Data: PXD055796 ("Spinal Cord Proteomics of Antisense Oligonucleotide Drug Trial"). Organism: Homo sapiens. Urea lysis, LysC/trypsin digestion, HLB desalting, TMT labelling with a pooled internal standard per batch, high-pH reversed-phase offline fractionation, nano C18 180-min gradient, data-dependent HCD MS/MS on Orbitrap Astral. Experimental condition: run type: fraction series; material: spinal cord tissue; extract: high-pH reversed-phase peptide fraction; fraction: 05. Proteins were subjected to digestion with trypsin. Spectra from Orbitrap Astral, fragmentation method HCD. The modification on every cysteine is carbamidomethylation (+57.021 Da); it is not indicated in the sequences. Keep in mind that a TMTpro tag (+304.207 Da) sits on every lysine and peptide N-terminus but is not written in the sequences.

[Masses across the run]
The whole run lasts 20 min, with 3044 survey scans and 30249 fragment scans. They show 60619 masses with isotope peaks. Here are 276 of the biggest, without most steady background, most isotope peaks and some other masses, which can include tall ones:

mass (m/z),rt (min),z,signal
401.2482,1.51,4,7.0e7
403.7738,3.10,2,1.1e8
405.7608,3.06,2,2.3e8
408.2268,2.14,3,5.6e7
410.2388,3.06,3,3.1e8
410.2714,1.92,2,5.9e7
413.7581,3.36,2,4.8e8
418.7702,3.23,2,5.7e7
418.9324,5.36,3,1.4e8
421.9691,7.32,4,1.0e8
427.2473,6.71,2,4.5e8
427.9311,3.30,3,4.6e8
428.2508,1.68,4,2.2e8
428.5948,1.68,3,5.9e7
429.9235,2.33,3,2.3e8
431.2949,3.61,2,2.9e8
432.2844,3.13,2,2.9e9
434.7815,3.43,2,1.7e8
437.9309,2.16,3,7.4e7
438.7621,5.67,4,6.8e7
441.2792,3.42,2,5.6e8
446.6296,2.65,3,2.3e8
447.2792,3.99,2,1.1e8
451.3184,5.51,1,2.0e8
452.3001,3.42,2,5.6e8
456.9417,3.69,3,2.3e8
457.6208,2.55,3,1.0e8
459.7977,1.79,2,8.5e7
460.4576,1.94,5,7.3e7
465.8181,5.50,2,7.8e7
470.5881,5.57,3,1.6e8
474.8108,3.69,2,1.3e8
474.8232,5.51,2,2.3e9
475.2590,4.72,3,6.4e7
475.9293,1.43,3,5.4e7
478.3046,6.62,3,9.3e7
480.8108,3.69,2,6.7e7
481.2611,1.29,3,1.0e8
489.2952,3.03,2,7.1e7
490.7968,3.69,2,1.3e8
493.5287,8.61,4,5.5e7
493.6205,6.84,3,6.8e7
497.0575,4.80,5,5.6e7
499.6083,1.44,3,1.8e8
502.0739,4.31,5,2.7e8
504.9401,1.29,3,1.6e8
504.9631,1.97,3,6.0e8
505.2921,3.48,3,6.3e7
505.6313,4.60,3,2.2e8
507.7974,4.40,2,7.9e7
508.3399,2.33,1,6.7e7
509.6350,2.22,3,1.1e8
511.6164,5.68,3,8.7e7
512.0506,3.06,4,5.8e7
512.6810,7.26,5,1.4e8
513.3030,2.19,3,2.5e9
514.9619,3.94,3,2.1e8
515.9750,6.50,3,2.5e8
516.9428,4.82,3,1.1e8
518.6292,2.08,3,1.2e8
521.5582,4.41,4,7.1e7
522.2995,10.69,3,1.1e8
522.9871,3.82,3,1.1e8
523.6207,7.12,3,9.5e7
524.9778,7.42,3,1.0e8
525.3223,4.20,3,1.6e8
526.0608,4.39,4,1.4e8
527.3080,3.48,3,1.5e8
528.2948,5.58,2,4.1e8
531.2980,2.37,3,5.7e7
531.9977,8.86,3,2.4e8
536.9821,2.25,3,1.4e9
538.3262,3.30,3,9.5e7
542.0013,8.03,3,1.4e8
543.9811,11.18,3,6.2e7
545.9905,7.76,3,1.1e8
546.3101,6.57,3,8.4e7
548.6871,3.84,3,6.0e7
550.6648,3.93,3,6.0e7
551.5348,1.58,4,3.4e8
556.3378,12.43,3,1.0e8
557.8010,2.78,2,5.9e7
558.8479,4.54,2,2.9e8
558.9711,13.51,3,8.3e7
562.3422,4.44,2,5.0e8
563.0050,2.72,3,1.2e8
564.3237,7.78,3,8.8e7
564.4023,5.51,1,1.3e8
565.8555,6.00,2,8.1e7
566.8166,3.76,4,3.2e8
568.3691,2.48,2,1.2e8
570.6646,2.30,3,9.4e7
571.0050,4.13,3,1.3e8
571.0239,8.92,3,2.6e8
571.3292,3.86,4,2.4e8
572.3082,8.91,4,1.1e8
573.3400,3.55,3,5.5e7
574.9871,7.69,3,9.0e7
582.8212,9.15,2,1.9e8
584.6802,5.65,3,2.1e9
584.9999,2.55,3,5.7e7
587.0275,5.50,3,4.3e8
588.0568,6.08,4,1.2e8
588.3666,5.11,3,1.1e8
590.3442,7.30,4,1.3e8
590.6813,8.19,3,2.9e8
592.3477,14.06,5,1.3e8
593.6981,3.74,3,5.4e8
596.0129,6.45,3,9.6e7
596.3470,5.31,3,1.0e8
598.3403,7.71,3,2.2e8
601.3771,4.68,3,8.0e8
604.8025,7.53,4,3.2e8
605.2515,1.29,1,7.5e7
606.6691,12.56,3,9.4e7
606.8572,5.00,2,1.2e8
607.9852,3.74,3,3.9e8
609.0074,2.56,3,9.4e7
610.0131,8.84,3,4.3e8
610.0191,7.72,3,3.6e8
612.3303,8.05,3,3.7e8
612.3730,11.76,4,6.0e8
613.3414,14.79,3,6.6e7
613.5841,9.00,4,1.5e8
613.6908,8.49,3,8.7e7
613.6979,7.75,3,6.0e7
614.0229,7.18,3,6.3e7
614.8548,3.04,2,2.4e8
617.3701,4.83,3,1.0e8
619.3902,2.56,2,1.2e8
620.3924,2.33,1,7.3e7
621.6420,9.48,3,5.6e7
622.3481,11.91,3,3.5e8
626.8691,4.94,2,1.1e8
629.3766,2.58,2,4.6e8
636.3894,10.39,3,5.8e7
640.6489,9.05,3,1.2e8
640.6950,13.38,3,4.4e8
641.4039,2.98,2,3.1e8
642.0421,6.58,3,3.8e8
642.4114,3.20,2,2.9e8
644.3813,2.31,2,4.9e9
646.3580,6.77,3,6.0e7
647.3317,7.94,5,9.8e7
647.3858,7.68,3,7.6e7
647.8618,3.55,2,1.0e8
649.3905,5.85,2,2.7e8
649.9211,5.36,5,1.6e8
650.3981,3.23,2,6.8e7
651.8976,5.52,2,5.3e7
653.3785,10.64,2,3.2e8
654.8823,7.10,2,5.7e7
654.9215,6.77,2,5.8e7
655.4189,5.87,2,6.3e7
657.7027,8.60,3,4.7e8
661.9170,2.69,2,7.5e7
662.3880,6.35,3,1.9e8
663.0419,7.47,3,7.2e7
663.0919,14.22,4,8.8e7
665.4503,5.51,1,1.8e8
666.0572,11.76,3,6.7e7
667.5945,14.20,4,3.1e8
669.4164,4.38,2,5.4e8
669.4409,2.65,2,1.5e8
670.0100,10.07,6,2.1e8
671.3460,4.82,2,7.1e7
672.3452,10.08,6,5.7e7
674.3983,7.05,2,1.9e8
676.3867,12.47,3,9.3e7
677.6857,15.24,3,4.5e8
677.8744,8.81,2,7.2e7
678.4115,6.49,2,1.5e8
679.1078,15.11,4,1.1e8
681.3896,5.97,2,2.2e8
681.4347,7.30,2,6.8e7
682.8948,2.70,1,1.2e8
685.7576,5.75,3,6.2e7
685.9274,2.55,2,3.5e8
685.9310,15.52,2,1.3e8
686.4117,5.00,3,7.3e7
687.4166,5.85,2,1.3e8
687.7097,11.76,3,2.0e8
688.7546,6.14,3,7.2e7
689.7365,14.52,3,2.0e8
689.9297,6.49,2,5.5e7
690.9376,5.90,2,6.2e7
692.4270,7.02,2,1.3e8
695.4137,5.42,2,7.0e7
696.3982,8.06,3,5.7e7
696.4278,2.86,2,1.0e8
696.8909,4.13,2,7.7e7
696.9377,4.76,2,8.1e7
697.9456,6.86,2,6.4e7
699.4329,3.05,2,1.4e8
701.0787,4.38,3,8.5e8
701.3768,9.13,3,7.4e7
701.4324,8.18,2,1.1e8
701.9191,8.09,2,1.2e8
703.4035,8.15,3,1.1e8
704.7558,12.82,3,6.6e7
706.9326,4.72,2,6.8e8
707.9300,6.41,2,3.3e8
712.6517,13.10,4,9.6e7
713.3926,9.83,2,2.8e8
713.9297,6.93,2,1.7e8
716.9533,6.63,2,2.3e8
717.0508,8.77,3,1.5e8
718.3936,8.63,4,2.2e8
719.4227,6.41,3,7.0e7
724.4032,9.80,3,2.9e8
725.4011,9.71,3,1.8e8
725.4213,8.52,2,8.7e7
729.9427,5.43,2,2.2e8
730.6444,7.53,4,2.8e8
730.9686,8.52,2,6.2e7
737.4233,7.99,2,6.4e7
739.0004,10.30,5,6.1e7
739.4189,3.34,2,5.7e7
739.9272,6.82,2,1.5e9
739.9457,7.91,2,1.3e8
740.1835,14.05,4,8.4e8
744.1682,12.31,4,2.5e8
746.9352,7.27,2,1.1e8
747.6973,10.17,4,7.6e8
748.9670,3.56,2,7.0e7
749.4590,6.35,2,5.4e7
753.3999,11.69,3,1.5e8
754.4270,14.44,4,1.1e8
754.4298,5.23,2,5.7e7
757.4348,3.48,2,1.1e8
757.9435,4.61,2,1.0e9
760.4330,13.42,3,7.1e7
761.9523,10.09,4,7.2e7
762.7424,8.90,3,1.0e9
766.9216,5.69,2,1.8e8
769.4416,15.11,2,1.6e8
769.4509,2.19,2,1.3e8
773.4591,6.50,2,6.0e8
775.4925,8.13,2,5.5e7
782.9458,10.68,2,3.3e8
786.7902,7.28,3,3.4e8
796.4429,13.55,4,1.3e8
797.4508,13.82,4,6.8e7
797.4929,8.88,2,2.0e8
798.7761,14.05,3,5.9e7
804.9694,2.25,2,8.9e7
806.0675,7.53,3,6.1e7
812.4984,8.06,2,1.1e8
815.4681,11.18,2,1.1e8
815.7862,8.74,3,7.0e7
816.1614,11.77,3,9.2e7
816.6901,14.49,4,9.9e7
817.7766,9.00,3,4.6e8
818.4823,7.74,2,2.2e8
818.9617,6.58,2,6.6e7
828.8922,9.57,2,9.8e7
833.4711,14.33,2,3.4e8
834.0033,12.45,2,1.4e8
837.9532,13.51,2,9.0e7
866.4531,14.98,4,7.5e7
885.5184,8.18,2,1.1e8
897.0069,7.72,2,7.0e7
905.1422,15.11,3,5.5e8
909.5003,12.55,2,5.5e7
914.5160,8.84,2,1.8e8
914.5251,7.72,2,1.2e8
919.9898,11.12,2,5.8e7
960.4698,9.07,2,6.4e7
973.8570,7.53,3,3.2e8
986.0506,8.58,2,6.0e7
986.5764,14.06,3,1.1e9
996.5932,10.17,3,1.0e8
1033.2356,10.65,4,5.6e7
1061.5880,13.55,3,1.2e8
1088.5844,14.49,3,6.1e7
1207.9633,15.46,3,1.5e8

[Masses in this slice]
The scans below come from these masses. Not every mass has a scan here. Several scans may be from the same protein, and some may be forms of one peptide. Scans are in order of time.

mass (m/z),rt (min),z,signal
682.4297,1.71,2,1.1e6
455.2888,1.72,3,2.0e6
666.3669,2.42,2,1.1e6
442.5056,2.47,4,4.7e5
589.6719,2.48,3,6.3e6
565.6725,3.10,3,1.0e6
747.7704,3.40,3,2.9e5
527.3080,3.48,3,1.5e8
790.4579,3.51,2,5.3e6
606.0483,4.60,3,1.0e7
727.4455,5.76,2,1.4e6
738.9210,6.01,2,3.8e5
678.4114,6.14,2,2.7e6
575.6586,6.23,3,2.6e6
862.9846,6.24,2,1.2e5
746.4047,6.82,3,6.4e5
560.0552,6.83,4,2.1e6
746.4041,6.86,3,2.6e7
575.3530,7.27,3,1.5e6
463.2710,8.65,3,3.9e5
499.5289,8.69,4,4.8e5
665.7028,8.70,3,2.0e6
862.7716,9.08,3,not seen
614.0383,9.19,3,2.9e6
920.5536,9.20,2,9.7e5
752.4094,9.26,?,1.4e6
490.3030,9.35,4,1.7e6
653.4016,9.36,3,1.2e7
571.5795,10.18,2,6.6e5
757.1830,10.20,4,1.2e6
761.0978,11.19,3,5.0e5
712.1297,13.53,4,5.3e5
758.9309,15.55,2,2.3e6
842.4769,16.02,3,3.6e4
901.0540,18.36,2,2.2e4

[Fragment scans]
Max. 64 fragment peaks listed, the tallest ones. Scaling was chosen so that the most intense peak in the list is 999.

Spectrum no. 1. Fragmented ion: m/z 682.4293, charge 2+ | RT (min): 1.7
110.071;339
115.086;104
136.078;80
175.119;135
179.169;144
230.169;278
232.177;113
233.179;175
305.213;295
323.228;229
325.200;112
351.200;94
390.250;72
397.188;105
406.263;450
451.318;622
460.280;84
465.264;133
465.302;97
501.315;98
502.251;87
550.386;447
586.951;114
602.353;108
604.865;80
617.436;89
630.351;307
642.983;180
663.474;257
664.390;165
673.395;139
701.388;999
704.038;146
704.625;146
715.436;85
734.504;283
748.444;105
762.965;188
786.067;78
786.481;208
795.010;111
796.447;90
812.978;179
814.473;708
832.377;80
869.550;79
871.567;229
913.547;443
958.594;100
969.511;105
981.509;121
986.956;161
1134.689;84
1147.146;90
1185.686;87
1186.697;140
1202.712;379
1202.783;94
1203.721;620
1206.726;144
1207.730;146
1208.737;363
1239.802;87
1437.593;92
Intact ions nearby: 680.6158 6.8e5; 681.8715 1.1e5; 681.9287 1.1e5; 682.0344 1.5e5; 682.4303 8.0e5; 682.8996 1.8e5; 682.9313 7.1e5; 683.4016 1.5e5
Peaks accounted for: 451.318 (y1) | 550.386 (y2) | 663.474 (y3) | 734.504 (y4) | 871.567 (y5) | 958.594 (y6) | 406.263 (b1) | 630.351 (b3) | 701.388 (b4) | 351.200 (b4 2+) | 814.473 (b5) | 913.547 (b6) | 465.302 (a2) | 602.353 (a3) | 673.395 (a4) | 786.481 (a5) | 110.071 (immonium H) | 305.213 (cleaved tag)
Likeliest peptide: TSHAIVK - 0.99
Protein: Neurofilament medium polypeptide (NEFM, P07197)

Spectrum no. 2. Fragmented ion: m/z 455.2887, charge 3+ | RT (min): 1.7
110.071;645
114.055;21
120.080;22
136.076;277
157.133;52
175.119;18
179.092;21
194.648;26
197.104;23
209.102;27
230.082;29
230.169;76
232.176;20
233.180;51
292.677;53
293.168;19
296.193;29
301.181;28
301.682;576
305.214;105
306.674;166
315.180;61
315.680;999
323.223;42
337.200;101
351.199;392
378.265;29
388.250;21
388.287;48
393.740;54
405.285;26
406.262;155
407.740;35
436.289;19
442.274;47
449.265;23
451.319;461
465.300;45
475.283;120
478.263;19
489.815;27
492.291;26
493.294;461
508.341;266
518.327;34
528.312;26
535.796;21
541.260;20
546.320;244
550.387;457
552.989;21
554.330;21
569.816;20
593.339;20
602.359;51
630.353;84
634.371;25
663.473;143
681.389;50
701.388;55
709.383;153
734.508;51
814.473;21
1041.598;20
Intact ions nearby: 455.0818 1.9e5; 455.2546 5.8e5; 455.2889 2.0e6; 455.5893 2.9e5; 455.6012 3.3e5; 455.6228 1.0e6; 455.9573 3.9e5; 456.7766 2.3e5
The same neutral mass as scan 1, at another charge and at about the same time. Shared peaks include scan 1's b3, b4, b4 2+, b5, y1, y2, y3 and y4.
Peaks accounted for: 451.319 (y1) | 550.387 (y2) | 663.473 (y3) | 734.508 (y4) | 436.289 (y5 2+) | 406.262 (b1) | 493.294 (b2) | 630.353 (b3) | 315.680 (b3 2+) | 701.388 (b4) | 351.199 (b4 2+) | 814.473 (b5) | 407.740 (b5 2+) | 475.283 (b2-H2O) | 306.674 (b3-H2O 2+) | 378.265 (a1) | 465.300 (a2) | 602.359 (a3) | 209.102 (internal HA) | 110.071 (immonium H) | 305.214 (cleaved tag)
Likeliest peptide: TSHAIVK - 0.99
Protein: Neurofilament medium polypeptide (NEFM, P07197)

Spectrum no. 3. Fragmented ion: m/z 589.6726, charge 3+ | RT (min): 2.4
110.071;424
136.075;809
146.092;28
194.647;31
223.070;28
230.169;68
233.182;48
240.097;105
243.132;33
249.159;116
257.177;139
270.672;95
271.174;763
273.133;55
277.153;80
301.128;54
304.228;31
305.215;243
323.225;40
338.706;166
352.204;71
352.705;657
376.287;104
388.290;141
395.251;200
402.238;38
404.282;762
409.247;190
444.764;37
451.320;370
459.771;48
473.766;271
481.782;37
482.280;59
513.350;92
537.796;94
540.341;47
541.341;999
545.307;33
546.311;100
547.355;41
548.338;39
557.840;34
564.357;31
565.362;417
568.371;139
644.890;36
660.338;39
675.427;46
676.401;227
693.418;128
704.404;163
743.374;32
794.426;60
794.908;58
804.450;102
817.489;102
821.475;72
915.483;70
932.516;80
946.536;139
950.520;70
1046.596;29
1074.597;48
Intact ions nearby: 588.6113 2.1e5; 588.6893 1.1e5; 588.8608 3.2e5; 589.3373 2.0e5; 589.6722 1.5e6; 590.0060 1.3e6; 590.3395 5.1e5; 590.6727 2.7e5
Peaks accounted for: 451.320 (y1) | 565.362 (y2) | 693.418 (y3) | 821.475 (y4) | 950.520 (y5) | 404.282 (b1) | 541.341 (b2) | 271.174 (b2 2+) | 704.404 (b3) | 352.705 (b3 2+) | 817.489 (b4) | 409.247 (b4 2+) | 946.536 (b5) | 473.766 (b5 2+) | 1074.597 (b6) | 537.796 (b6 2+) | 547.355 (y2-H2O) | 548.338 (y2-NH3) | 804.450 (y4-NH3) | 932.516 (y5-H2O) | 376.287 (a1) | 513.350 (a2) | 676.401 (a3) | 1046.596 (a6) | 243.132 (internal LE) | 249.159 (internal YL-CO) | 273.133 (internal HY-CO) | 277.153 (internal YL) | 301.128 (internal HY) | 110.071 (immonium H) | 136.075 (immonium Y) | 305.215 (cleaved tag)
Likeliest peptide: VHYLEQQNK - 0.99
Protein: Neurofilament medium polypeptide (NEFM, P07197)

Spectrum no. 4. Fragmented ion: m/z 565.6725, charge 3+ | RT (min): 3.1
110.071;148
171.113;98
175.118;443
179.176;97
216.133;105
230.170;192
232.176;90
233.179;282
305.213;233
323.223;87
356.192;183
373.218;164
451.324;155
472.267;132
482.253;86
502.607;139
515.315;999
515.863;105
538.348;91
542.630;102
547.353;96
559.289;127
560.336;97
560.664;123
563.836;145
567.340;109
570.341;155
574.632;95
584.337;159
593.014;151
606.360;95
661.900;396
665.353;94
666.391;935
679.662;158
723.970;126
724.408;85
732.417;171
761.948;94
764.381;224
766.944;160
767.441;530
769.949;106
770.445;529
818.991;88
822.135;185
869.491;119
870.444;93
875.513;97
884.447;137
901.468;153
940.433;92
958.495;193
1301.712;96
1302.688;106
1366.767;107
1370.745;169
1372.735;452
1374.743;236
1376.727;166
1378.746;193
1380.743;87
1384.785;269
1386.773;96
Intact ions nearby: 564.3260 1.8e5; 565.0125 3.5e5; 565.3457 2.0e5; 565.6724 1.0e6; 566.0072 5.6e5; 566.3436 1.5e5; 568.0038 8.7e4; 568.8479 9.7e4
Peaks accounted for: 175.118 (y1) | 373.218 (y3) | 666.391 (y6) | 958.495 (y8) | 515.315 (b3 2+) | 563.836 (b4 2+) | 661.900 (b6 2+) | 356.192 (y3-NH3) | 305.213 (cleaved tag)
Likeliest peptide: KYEPPVPTR - 0.95
Protein: 26S proteasome regulatory subunit 4 (PSMC1, P62191)

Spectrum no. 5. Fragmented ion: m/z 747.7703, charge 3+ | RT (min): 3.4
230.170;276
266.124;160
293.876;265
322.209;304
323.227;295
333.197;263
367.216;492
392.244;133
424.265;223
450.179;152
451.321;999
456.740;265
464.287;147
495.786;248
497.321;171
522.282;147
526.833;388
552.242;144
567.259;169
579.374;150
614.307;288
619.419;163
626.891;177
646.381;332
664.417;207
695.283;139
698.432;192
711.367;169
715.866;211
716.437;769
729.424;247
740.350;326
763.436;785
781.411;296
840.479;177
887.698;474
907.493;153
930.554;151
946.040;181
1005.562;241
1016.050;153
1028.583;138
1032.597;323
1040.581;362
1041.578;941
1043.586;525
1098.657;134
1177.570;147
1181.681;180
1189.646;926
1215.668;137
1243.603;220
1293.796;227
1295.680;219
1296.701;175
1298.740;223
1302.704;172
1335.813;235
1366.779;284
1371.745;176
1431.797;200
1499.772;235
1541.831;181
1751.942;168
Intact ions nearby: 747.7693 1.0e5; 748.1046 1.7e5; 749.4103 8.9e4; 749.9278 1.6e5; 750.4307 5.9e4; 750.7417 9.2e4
Peaks accounted for: 451.321 (y1) | 579.374 (y2) | 716.437 (y3) | 1189.646 (y8) | 392.244 (b1) | 526.833 (b4 2+) | 626.891 (b6 2+) | 763.436 (b9 2+)
Likeliest peptide: SKLDSLASDHQK - 0.99
Protein: CAP-Gly domain-containing linker protein 2 (CLIP2, Q9UDT6)

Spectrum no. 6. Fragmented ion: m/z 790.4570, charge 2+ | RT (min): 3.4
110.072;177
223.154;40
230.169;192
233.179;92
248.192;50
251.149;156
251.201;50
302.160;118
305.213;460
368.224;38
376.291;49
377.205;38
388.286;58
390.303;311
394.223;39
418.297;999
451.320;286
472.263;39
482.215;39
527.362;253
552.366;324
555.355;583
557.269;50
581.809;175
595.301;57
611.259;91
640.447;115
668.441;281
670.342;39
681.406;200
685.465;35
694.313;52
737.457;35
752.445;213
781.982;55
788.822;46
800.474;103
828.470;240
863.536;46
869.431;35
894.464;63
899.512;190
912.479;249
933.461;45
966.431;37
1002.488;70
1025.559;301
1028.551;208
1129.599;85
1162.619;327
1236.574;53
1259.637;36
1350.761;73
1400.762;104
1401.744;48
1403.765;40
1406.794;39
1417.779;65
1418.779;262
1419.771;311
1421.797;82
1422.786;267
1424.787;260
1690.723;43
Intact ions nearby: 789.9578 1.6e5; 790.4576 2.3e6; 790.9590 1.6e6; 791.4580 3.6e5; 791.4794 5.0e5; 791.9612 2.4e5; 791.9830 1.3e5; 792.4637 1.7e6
Peaks accounted for: 451.320 (y1) | 552.366 (y2) | 681.406 (y3) | 752.445 (y4) | 912.479 (y5) | 1025.559 (y6) | 1162.619 (y7) | 581.809 (y7 2+) | 418.297 (b1) | 555.355 (b2) | 668.441 (b3) | 828.470 (b4) | 899.512 (b5) | 1028.551 (b6) | 1129.599 (b7) | 894.464 (y5-H2O) | 390.303 (a1) | 527.362 (a2) | 640.447 (a3) | 800.474 (a4) | 223.154 (internal HL-CO) | 251.149 (internal HL) | 482.215 (internal HLCA) | 110.072 (immonium H) | 305.213 (cleaved tag)
Likeliest peptide: LHLCAETK - 0.99
Protein: Pleckstrin homology domain-containing family B member 1 (PLEKHB1, Q9UF11)

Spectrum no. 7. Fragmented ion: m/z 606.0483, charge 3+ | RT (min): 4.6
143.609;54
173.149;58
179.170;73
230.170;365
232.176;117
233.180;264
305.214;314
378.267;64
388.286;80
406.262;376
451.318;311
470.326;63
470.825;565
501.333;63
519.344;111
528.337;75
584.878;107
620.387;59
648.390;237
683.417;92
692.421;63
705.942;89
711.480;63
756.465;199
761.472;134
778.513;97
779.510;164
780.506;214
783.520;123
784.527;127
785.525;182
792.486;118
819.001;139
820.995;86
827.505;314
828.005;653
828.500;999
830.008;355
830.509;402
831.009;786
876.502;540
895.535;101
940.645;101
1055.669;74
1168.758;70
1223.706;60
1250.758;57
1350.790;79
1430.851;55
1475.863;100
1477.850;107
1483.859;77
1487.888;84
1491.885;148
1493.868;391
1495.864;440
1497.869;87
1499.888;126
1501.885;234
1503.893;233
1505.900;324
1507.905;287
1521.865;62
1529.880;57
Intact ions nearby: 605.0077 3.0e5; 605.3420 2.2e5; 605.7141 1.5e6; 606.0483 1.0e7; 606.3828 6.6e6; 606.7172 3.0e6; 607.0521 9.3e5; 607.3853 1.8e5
Peaks accounted for: 451.318 (y1) | 940.645 (y3) | 470.825 (y3 2+) | 1055.669 (y4) | 528.337 (y4 2+) | 1168.758 (y5) | 584.878 (y5 2+) | 705.942 (y7 2+) | 406.262 (b1) | 519.344 (b2) | 648.390 (b3) | 761.472 (b4) | 876.502 (b5) | 683.417 (b7 2+) | 501.333 (b2-H2O) | 378.267 (a1) | 620.387 (a3) | 305.214 (cleaved tag)
Likeliest peptide: TIELDGKK - 0.99
Protein: Ras-related protein Rab-8B (RAB8B, Q92930)

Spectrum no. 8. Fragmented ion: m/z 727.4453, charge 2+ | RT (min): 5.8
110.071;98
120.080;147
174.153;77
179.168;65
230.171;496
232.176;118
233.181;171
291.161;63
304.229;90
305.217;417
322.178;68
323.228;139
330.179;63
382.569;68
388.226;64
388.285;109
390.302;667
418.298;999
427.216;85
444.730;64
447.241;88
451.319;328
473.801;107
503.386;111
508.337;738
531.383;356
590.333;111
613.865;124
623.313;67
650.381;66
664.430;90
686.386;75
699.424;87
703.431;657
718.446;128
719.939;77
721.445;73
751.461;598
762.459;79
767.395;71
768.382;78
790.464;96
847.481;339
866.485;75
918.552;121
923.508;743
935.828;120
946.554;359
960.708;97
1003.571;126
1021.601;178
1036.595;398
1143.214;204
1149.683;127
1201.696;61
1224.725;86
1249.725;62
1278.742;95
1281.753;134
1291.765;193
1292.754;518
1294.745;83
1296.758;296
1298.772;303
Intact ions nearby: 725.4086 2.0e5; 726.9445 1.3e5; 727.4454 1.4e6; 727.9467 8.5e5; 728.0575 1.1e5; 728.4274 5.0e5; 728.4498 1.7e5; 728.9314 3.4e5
Peaks accounted for: 451.319 (y1) | 508.337 (y2) | 664.430 (y4) | 751.461 (y5) | 866.485 (y6) | 923.508 (y7) | 1036.595 (y8) | 418.298 (b1) | 531.383 (b2) | 703.431 (b4) | 790.464 (b5) | 847.481 (b6) | 946.554 (b7) | 1003.571 (b8) | 390.302 (a1) | 503.386 (a2) | 918.552 (a7) | 718.446 (prec-H2O 2+)
Likeliest peptide: LIGDSGVGK - 0.40 or ILGDSGVGK - 0.40 or IIGDSGVGK - 0.20
Protein: Ras-related protein Rab-8B (RAB8B, Q92930) (or a close relative)

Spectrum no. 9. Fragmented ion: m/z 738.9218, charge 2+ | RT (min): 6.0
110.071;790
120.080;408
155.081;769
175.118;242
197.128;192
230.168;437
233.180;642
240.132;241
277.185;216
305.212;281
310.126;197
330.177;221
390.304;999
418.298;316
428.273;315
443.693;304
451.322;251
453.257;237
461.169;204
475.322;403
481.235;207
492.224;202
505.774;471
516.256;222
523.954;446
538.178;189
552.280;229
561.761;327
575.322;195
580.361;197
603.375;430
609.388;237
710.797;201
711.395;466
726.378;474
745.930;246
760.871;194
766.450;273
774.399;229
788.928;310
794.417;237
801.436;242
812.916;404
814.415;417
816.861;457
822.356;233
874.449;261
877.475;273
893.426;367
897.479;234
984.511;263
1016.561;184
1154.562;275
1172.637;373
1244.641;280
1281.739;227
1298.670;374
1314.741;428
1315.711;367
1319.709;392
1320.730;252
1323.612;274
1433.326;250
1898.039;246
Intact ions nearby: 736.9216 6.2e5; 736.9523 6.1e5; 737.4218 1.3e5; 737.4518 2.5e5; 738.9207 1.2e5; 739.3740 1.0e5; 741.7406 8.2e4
Peaks accounted for: 451.322 (y1) | 580.361 (y2) | 711.395 (y3) | 874.449 (y4) | 418.298 (b1) | 475.322 (b2) | 603.375 (b3) | 766.450 (b4) | 897.479 (b5) | 984.511 (y5-H2O) | 390.304 (a1) | 305.212 (cleaved tag)
Likeliest peptide: LGQYMEK - 0.99
Protein: Extended synaptotagmin-1 (ESYT1, Q9BSJ8)

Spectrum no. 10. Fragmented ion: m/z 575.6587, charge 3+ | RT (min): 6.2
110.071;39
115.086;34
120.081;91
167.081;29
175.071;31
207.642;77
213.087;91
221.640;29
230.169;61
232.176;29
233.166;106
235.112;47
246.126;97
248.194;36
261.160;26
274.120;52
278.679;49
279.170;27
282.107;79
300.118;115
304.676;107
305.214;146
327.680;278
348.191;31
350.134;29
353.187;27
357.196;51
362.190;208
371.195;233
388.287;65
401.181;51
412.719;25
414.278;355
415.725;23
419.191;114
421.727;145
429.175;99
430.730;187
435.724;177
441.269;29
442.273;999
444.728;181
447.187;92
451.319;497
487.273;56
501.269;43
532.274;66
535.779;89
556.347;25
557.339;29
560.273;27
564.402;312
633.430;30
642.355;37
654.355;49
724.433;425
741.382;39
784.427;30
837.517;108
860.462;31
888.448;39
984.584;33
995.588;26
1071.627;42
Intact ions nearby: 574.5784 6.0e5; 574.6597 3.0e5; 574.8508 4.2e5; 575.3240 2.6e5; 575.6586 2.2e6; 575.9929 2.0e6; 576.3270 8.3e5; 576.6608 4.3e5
Peaks accounted for: 451.319 (y1) | 564.402 (y2) | 724.433 (y3) | 837.517 (y4) | 984.584 (y5) | 642.355 (y8 2+) | 442.273 (b1) | 221.640 (b1 2+) | 654.355 (b3) | 327.680 (b3 2+) | 741.382 (b4) | 371.195 (b4 2+) | 888.448 (b5) | 444.728 (b5 2+) | 501.269 (b6 2+) | 261.160 (b2-H2O 2+) | 362.190 (b4-H2O 2+) | 435.724 (b5-H2O 2+) | 414.278 (a1) | 860.462 (a5) | 213.087 (internal PN[Deamidated]) | 246.126 (internal IC-CO) | 274.120 (internal IC) | 282.107 (internal PN[Deamidated]S-H2O) | 300.118 (internal PN[Deamidated]S) | 348.191 (internal SFI) | 350.134 (internal N[Deamidated]SF) | 447.187 (internal PN[Deamidated]SF) | 560.273 (internal PN[Deamidated]SFI) | 110.071 (immonium H) | 120.081 (immonium F) | 305.214 (cleaved tag)
Likeliest peptide: HPN[Deamidated]SFICLK - 0.98
Protein: Mimecan (OGN, P20774)

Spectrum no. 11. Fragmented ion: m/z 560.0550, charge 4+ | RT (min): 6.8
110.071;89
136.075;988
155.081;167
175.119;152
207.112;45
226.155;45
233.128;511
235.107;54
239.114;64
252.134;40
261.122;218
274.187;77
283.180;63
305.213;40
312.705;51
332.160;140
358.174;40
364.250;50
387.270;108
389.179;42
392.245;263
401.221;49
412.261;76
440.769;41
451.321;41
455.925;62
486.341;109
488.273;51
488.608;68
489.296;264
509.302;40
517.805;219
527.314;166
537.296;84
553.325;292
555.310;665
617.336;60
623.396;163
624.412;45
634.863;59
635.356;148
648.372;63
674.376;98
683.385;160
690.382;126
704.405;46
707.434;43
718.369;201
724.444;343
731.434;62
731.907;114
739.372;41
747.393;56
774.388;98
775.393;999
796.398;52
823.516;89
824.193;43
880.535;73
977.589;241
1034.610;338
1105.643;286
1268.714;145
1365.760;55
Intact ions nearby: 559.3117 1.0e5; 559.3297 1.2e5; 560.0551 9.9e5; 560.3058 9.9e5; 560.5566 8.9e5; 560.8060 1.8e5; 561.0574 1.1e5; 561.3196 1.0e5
Peaks accounted for: 175.119 (y1) | 274.187 (y2) | 387.270 (y3) | 486.341 (y4) | 623.396 (y5) | 724.444 (y6) | 823.516 (y7) | 412.261 (y7 2+) | 880.535 (y8) | 440.769 (y8 2+) | 977.589 (y9) | 489.296 (y9 2+) | 1034.610 (y10) | 517.805 (y10 2+) | 1105.643 (y11) | 553.325 (y11 2+) | 1268.714 (y12) | 634.863 (y12 2+) | 1365.760 (y13) | 683.385 (y13 2+) | 455.925 (y13 3+) | 731.907 (y14 2+) | 488.273 (y14 3+) | 392.245 (b1) | 555.310 (b2) | 718.369 (b3) | 775.393 (b4) | 674.376 (y13-H2O 2+) | 537.296 (b2-H2O) | 364.250 (a1) | 527.314 (a2) | 690.382 (a3) | 747.393 (a4) | 155.081 (internal GP) | 207.112 (internal YA-CO) | 233.128 (internal PY-CO) | 235.107 (internal YA) | 239.114 (internal TH) | 252.134 (internal GPP) | 261.122 (internal PY) | 332.160 (internal PYA) | 358.174 (internal PPY) | 389.179 (internal PYAG) | 110.071 (immonium H) | 136.075 (immonium Y) | 305.213 (cleaved tag) | 488.608 (y14 3+ M+1)
Likeliest peptide: SYYGPPYAGPGVTHVIVR - 0.99
Protein: Pleckstrin homology domain-containing family B member 1 (PLEKHB1, Q9UF11)

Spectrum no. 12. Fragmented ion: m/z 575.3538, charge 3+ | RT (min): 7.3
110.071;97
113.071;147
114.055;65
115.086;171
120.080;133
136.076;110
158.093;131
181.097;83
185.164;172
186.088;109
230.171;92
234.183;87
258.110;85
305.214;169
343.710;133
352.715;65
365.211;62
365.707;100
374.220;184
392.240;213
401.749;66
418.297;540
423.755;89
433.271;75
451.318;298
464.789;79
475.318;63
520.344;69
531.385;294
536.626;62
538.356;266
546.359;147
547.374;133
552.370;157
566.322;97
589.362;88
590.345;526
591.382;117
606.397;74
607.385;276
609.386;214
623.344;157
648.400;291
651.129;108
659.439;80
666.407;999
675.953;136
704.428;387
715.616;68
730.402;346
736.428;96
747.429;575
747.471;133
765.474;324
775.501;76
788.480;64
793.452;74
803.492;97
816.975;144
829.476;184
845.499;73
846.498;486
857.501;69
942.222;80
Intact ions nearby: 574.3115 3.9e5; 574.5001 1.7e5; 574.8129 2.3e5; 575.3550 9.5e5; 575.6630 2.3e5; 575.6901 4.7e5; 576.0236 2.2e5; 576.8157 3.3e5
Peaks accounted for: 451.318 (y1) | 552.370 (y2) | 609.386 (y3) | 666.407 (y4) | 765.474 (y5) | 418.297 (b1) | 475.318 (b2) | 590.345 (b3) | 747.429 (b4) | 374.220 (b4 2+) | 846.498 (b5) | 423.755 (b5 2+) | 591.382 (y3-H2O) | 648.400 (y4-H2O) | 747.471 (y5-H2O) | 730.402 (b4-NH3) | 365.211 (b4-H2O 2+) | 365.707 (b4-NH3 2+) | 829.476 (b5-NH3) | 305.214 (cleaved tag)
Likeliest peptide: LGDR[Deamidated]VLVGGTK - 0.85
Protein: CAP-Gly domain-containing linker protein 2 (CLIP2, Q9UDT6) (or a close relative)

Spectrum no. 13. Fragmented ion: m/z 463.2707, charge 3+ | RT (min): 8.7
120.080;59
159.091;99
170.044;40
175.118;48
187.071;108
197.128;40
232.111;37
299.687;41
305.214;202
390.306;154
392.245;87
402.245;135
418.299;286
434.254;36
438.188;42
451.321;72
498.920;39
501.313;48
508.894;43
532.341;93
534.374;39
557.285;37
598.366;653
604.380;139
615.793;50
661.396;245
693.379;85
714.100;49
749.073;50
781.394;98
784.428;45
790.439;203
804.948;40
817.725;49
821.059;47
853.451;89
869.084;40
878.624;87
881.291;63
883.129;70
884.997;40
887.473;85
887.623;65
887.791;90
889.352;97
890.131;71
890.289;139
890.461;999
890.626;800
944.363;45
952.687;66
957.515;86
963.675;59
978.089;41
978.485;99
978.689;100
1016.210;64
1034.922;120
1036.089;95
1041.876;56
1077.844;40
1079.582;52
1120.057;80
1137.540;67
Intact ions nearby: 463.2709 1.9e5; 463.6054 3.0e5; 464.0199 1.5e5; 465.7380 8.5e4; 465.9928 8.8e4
Peaks accounted for: 175.118 (y1) | 402.245 (y3) | 501.313 (y4) | 598.366 (y5) | 299.687 (y5 2+) | 784.428 (y7) | 418.299 (b1) | 604.380 (b2) | 661.396 (b3) | 790.439 (b4) | 390.306 (a1) | 159.091 (immonium W) | 305.214 (cleaved tag)
Likeliest peptide: LWGEPVNLR - 0.99
Protein: Ubiquitin carboxyl-terminal hydrolase 9X (USP9X, Q93008) (or a close relative)

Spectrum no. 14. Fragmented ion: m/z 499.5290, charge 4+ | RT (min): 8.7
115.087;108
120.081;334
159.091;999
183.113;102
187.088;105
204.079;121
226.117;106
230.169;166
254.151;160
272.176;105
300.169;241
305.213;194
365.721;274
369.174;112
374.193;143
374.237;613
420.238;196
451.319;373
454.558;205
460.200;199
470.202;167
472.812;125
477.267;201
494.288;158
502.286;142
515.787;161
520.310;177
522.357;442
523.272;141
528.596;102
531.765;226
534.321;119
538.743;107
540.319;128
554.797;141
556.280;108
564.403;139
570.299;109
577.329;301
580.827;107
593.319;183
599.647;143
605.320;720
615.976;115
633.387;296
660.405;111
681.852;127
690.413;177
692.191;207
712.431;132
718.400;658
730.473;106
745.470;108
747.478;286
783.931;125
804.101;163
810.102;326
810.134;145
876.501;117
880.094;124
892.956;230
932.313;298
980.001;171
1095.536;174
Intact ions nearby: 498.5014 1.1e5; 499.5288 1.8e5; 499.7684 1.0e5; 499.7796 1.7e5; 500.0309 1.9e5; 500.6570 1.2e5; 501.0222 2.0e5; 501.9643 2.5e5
Peaks accounted for: 451.319 (y1) | 522.357 (y2) | 747.478 (y4) | 374.237 (y4 2+) | 420.238 (b1) | 477.267 (b2) | 605.320 (b3) | 718.400 (b4) | 633.387 (y3-NH3) | 365.721 (y4-NH3 2+) | 577.329 (a3) | 690.413 (a4) | 460.200 (internal WLC) | 159.091 (immonium W) | 305.213 (cleaved tag)
Likeliest peptide: DGQLWLCAPQAK - 0.99
Protein: Ubiquitin carboxyl-terminal hydrolase 9X (USP9X, Q93008) (or a close relative)

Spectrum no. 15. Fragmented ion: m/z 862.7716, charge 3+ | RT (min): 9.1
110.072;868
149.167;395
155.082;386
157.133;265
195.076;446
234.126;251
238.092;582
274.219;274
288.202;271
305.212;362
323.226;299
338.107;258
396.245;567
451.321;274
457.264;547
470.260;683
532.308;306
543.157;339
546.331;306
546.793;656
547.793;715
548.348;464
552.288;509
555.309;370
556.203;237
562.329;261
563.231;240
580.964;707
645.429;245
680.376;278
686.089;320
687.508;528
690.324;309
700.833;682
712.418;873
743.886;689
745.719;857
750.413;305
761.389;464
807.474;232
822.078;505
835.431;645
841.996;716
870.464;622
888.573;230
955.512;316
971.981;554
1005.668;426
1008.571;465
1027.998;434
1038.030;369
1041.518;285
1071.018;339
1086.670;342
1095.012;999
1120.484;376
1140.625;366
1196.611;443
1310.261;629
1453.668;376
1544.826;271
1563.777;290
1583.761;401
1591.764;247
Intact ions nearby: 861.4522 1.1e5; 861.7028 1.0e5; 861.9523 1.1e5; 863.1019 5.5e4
Peaks accounted for: no ion series assigned
Likeliest peptide: unidentified

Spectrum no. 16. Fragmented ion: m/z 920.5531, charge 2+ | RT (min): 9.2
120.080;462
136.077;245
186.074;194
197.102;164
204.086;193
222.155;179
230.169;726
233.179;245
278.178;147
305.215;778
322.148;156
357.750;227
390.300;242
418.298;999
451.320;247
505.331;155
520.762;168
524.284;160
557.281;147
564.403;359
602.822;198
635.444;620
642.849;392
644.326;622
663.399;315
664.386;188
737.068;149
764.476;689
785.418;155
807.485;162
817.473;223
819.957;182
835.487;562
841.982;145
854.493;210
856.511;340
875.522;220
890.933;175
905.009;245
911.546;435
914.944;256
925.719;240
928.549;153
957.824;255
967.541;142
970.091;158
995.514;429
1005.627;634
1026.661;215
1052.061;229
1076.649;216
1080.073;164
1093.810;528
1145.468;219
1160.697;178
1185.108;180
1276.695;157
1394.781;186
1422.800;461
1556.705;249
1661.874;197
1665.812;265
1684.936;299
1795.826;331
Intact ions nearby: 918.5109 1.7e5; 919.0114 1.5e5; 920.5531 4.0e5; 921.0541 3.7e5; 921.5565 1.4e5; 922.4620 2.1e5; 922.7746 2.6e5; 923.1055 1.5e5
Peaks accounted for: 451.320 (y1) | 564.403 (y2) | 635.444 (y3) | 764.476 (y4) | 1005.627 (y6) | 1076.649 (y7) | 1422.800 (y11) | 418.298 (b1) | 505.331 (b2) | 663.399 (b4) | 835.487 (b6) | 1276.695 (b10) | 875.522 (y5-NH3) | 1160.697 (y8-NH3) | 817.473 (b6-H2O) | 390.300 (a1) | 807.485 (a6) | 911.546 (prec-H2O 2+) | 305.215 (cleaved tag)
Likeliest peptide: ISGTTALQEALK - 0.99
Protein: CAP-Gly domain-containing linker protein 2 (CLIP2, Q9UDT6) (or a close relative)

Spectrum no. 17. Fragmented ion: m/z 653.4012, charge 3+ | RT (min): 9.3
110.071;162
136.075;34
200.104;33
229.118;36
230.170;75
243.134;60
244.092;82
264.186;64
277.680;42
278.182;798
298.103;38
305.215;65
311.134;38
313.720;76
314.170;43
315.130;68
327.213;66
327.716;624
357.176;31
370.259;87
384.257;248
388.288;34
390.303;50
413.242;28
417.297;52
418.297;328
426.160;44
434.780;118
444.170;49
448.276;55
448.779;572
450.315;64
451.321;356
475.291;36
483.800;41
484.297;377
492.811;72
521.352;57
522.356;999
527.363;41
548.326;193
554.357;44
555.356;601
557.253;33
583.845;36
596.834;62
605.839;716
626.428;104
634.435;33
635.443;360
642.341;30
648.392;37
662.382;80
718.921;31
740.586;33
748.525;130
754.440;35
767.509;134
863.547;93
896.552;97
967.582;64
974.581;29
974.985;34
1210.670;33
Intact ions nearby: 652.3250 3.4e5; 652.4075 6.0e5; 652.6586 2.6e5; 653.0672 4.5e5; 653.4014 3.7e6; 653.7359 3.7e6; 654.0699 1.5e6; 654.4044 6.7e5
Peaks accounted for: 451.321 (y1) | 522.356 (y2) | 635.443 (y3) | 748.525 (y4) | 863.547 (y5) | 418.297 (b1) | 555.356 (b2) | 278.182 (b2 2+) | 327.716 (b3 2+) | 767.509 (b4) | 384.257 (b4 2+) | 896.552 (b5) | 448.779 (b5 2+) | 967.582 (b6) | 484.297 (b6 2+) | 548.326 (b7 2+) | 1210.670 (b8) | 605.839 (b8 2+) | 662.382 (b9 2+) | 718.921 (b10 2+) | 754.440 (b11 2+) | 974.581 (y6-NH3) | 475.291 (b6-H2O 2+) | 596.834 (b8-H2O 2+) | 390.303 (a1) | 527.363 (a2) | 626.428 (a3) | 200.104 (internal AQ) | 229.118 (internal DL) | 243.134 (internal LE) | 244.092 (internal QD) | 314.170 (internal LEA) | 315.130 (internal AQD) | 357.176 (internal QDL) | 444.170 (internal EAQD) | 110.071 (immonium H) | 305.215 (cleaved tag)
Likeliest peptide: IHVLEAQDLIAK - 0.99
Protein: Extended synaptotagmin-1 (ESYT1, Q9BSJ8)

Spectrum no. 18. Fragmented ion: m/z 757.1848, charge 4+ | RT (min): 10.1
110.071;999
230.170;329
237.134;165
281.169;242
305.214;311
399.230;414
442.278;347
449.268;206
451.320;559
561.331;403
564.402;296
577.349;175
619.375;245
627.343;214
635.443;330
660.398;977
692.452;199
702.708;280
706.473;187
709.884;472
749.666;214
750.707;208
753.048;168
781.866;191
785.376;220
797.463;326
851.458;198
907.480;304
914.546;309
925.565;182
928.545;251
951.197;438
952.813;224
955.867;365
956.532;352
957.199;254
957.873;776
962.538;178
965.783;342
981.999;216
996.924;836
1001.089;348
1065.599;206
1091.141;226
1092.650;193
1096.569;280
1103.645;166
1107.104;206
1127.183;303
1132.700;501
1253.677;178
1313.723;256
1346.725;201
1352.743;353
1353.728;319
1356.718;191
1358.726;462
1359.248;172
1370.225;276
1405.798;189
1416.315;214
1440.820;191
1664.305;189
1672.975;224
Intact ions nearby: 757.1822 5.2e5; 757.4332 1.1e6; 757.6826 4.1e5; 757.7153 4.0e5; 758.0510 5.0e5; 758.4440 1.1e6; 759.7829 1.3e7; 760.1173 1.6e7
Peaks accounted for: no ion series assigned
Likeliest peptide: not identified

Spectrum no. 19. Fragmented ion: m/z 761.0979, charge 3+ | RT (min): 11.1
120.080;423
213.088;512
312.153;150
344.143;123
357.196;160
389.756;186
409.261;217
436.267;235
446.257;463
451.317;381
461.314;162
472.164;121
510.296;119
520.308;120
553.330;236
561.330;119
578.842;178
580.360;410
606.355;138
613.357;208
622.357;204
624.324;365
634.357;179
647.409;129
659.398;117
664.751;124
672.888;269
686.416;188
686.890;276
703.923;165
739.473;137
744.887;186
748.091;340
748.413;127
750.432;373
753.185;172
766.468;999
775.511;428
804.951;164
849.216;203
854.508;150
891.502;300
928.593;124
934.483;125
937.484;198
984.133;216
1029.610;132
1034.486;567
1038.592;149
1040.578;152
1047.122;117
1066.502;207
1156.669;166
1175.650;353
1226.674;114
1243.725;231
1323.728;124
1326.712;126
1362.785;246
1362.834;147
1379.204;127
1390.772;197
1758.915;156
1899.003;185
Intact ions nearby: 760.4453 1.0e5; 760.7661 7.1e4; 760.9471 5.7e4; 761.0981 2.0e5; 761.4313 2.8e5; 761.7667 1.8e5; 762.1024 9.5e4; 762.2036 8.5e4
Peaks accounted for: 451.317 (y1) | 580.360 (y2) | 891.502 (y5) | 446.257 (y5 2+) | 461.314 (b1) | 436.267 (b5 2+) | 1156.669 (b7) | 578.842 (b7 2+) | 622.357 (b8 2+) | 1390.772 (b9) | 686.416 (b3-NH3) | 854.508 (b5-NH3) | 1040.578 (b6-NH3) | 520.308 (b6-H2O 2+) | 1226.674 (b8-NH3) | 613.357 (b8-H2O 2+) | 686.890 (b9-H2O 2+) | 1362.785 (a9) | 312.153 (internal PDV) | 344.143 (internal DVE) | 120.080 (immonium F)
Likeliest peptide: RELPAWVSFPDVEK - 0.99
Protein: Extended synaptotagmin-1 (ESYT1, Q9BSJ8)

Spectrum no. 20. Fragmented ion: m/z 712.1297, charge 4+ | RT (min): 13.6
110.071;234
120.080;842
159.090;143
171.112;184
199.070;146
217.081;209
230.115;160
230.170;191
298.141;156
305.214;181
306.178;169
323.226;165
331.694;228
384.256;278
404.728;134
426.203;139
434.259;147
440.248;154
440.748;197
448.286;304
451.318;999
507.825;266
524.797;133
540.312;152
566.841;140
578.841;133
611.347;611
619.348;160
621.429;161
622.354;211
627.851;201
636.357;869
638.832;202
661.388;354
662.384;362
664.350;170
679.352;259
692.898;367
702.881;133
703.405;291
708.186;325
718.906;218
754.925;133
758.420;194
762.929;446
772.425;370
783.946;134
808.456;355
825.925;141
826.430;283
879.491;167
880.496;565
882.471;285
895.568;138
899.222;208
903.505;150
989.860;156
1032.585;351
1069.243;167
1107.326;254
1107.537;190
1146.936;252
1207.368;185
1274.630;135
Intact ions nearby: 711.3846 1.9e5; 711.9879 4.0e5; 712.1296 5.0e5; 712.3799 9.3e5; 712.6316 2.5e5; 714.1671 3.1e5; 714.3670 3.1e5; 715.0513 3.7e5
Peaks accounted for: 451.318 (y1) | 611.347 (y2) | 306.178 (y2 2+) | 758.420 (y3) | 384.256 (b4 2+) | 895.568 (b5) | 448.286 (b5 2+) | 578.841 (b7 2+) | 636.357 (b8 2+) | 692.898 (b9 2+) | 762.929 (b11-H2O 2+) | 110.071 (immonium H) | 120.080 (immonium F) | 305.214 (cleaved tag)
Likeliest peptide: VIHLQFNN[Deamidated]IASITDDTFCK - 0.80 or VIHLQFN[Deamidated]NIASITDDTFCK - 0.10
Protein: Mimecan (OGN, P20774)

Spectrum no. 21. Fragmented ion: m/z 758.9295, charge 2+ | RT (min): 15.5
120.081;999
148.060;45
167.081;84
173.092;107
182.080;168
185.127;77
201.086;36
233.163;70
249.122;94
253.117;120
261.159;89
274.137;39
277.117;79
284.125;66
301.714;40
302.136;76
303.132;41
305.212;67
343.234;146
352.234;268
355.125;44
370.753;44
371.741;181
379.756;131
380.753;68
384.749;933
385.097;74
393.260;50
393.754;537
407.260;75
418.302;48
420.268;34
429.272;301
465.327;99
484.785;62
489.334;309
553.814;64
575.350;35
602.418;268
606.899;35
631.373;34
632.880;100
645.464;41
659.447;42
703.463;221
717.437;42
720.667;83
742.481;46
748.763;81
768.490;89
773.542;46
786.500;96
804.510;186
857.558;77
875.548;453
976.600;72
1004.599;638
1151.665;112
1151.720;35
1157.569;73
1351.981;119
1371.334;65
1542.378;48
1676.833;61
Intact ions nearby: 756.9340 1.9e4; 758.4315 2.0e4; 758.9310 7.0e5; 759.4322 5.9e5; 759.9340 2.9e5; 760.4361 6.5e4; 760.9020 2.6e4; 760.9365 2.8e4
Peaks accounted for: 182.080 (y1) | 253.117 (y2) | 418.302 (b1) | 489.334 (b2) | 602.418 (b3) | 703.463 (b4) | 804.510 (b5) | 875.548 (b6) | 1004.599 (b7) | 1151.665 (b8) | 786.500 (b5-H2O) | 976.600 (a7) | 173.092 (internal TA) | 185.127 (internal AL) | 201.086 (internal AE) | 233.163 (internal FL-CO) | 249.122 (internal EF-CO) | 261.159 (internal FL) | 274.137 (internal TTA) | 277.117 (internal EF) | 284.125 (internal TAE-H2O) | 302.136 (internal TAE) | 120.081 (immonium F) | 305.212 (cleaved tag)
Likeliest peptide: LALTTAEFLAY - 0.99
Protein: V-type proton ATPase subunit B, brain isoform (ATP6V1B2, P21281) (or a close relative)

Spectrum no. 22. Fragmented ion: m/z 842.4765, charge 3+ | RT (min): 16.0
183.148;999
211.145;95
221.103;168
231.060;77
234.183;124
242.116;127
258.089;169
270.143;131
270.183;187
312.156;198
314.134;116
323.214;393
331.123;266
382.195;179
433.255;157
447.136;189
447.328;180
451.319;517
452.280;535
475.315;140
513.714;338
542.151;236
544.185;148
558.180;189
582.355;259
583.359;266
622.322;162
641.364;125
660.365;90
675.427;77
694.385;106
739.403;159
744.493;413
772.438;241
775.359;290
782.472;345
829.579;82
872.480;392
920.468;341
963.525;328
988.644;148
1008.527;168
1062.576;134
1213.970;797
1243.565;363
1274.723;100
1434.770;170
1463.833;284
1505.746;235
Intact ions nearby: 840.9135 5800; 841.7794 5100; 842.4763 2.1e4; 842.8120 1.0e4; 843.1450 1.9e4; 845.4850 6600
Peaks accounted for: 451.319 (y1) | 582.355 (y2) | 782.472 (y4) | 475.315 (b2) | 744.493 (b5) | 1434.770 (b11) | 447.328 (a2)
Likeliest peptide: AVIGVLMDDTDPLVTVMK - 0.85
Protein: 26S proteasome regulatory subunit 4 (PSMC1, P62191)

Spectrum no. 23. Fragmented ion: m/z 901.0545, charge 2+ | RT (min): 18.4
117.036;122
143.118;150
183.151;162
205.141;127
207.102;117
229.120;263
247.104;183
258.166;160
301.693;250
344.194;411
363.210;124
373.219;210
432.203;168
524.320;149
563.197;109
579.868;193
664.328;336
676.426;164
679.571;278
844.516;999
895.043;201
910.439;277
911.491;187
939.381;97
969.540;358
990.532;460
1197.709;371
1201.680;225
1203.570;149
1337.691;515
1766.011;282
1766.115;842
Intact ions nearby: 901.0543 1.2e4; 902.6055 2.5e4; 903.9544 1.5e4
Peaks accounted for: no ion series assigned
Likeliest peptide: none found

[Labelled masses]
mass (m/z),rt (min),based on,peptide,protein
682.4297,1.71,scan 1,TSHAIVK,NEFM
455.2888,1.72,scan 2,TSHAIVK,NEFM
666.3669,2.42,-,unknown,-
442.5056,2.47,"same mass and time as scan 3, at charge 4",VHYLEQQNK,NEFM
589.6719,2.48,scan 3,VHYLEQQNK,NEFM
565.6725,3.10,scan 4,KYEPPVPTR,PSMC1
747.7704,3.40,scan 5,SKLDSLASDHQK,CLIP2
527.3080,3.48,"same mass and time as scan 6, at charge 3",LHLCAETK,PLEKHB1
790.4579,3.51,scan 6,LHLCAETK,PLEKHB1
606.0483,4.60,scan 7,TIELDGKK,RAB8B
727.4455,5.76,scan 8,LIGDSGVGK (I or L uncertain),RAB8B (or a close relative)
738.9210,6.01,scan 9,LGQYMEK,ESYT1
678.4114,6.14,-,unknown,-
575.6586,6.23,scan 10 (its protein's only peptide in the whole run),HPN[Deamidated]SFICLK,OGN (rests on one peptide)
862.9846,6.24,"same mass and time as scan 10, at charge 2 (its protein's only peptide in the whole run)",HPN[Deamidated]SFICLK,OGN (rests on one peptide)
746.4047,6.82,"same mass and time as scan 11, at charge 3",SYYGPPYAGPGVTHVIVR,PLEKHB1
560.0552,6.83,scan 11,SYYGPPYAGPGVTHVIVR,PLEKHB1
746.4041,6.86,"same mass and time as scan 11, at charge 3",SYYGPPYAGPGVTHVIVR,PLEKHB1
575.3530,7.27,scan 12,LGDR[Deamidated]VLVGGTK,CLIP2 (or a close relative)
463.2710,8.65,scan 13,LWGEPVNLR,USP9X (or a close relative)
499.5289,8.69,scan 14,DGQLWLCAPQAK,USP9X (or a close relative)
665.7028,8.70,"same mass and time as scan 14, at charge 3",DGQLWLCAPQAK,USP9X (or a close relative)
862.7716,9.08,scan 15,unknown,-
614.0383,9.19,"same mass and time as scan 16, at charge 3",ISGTTALQEALK,CLIP2 (or a close relative)
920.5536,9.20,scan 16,ISGTTALQEALK,CLIP2 (or a close relative)
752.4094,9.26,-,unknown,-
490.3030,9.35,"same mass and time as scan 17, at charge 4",IHVLEAQDLIAK,ESYT1
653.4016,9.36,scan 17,IHVLEAQDLIAK,ESYT1
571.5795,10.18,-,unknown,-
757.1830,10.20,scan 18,unknown,-
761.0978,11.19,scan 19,RELPAWVSFPDVEK,ESYT1
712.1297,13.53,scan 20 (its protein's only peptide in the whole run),VIHLQFNN[Deamidated]IASITDDTFCK (site uncertain),OGN (rests on one peptide)
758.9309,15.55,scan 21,LALTTAEFLAY,ATP6V1B2 (or a close relative)
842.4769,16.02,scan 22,AVIGVLMDDTDPLVTVMK,PSMC1
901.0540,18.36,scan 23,unknown,-

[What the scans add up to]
- Scans 1, 2 and 3: 2 peptides of Neurofilament medium polypeptide (NEFM, P07197). These scans cover residues 119-127 and 904-910 of its 916 residues.
- Scans 4 and 22: 2 peptides of 26S proteasome regulatory subunit 4 (PSMC1, P62191). These scans cover residues 24-32 and 158-175 of its 440 residues.
- Scans 5, 12 and 16: 3 peptides of CAP-Gly domain-containing linker protein 2 (CLIP2, Q9UDT6). These scans cover residues 221-231, 351-362 and 615-626 of its 1046 residues. 2 of the peptides could also come from a close relative.
- Scans 6 and 11: 2 peptides of Pleckstrin homology domain-containing family B member 1 (PLEKHB1, Q9UF11). These scans cover residues 106-113 and 191-208 of its 243 residues.
- Scans 7 and 8: 2 peptides of Ras-related protein Rab-8B (RAB8B, Q92930). These scans cover residues 13-21 and 49-56 of its 207 residues. 1 of the peptides could also come from a close relative.
- Scans 9, 17 and 19: 3 peptides of Extended synaptotagmin-1 (ESYT1, Q9BSJ8). These scans cover residues 125-138, 153-159 and 651-662 of its 1104 residues.
- Scans 10 and 20: 2 peptides of Mimecan (OGN, P20774). These scans cover residues 238-256 and 282-290 of its 298 residues.
- Scans 13 and 14: 2 peptides of Ubiquitin carboxyl-terminal hydrolase 9X (USP9X, Q93008). These scans cover residues 667-678 and 1673-1681 of its 2554 residues. Each could also come from a close relative.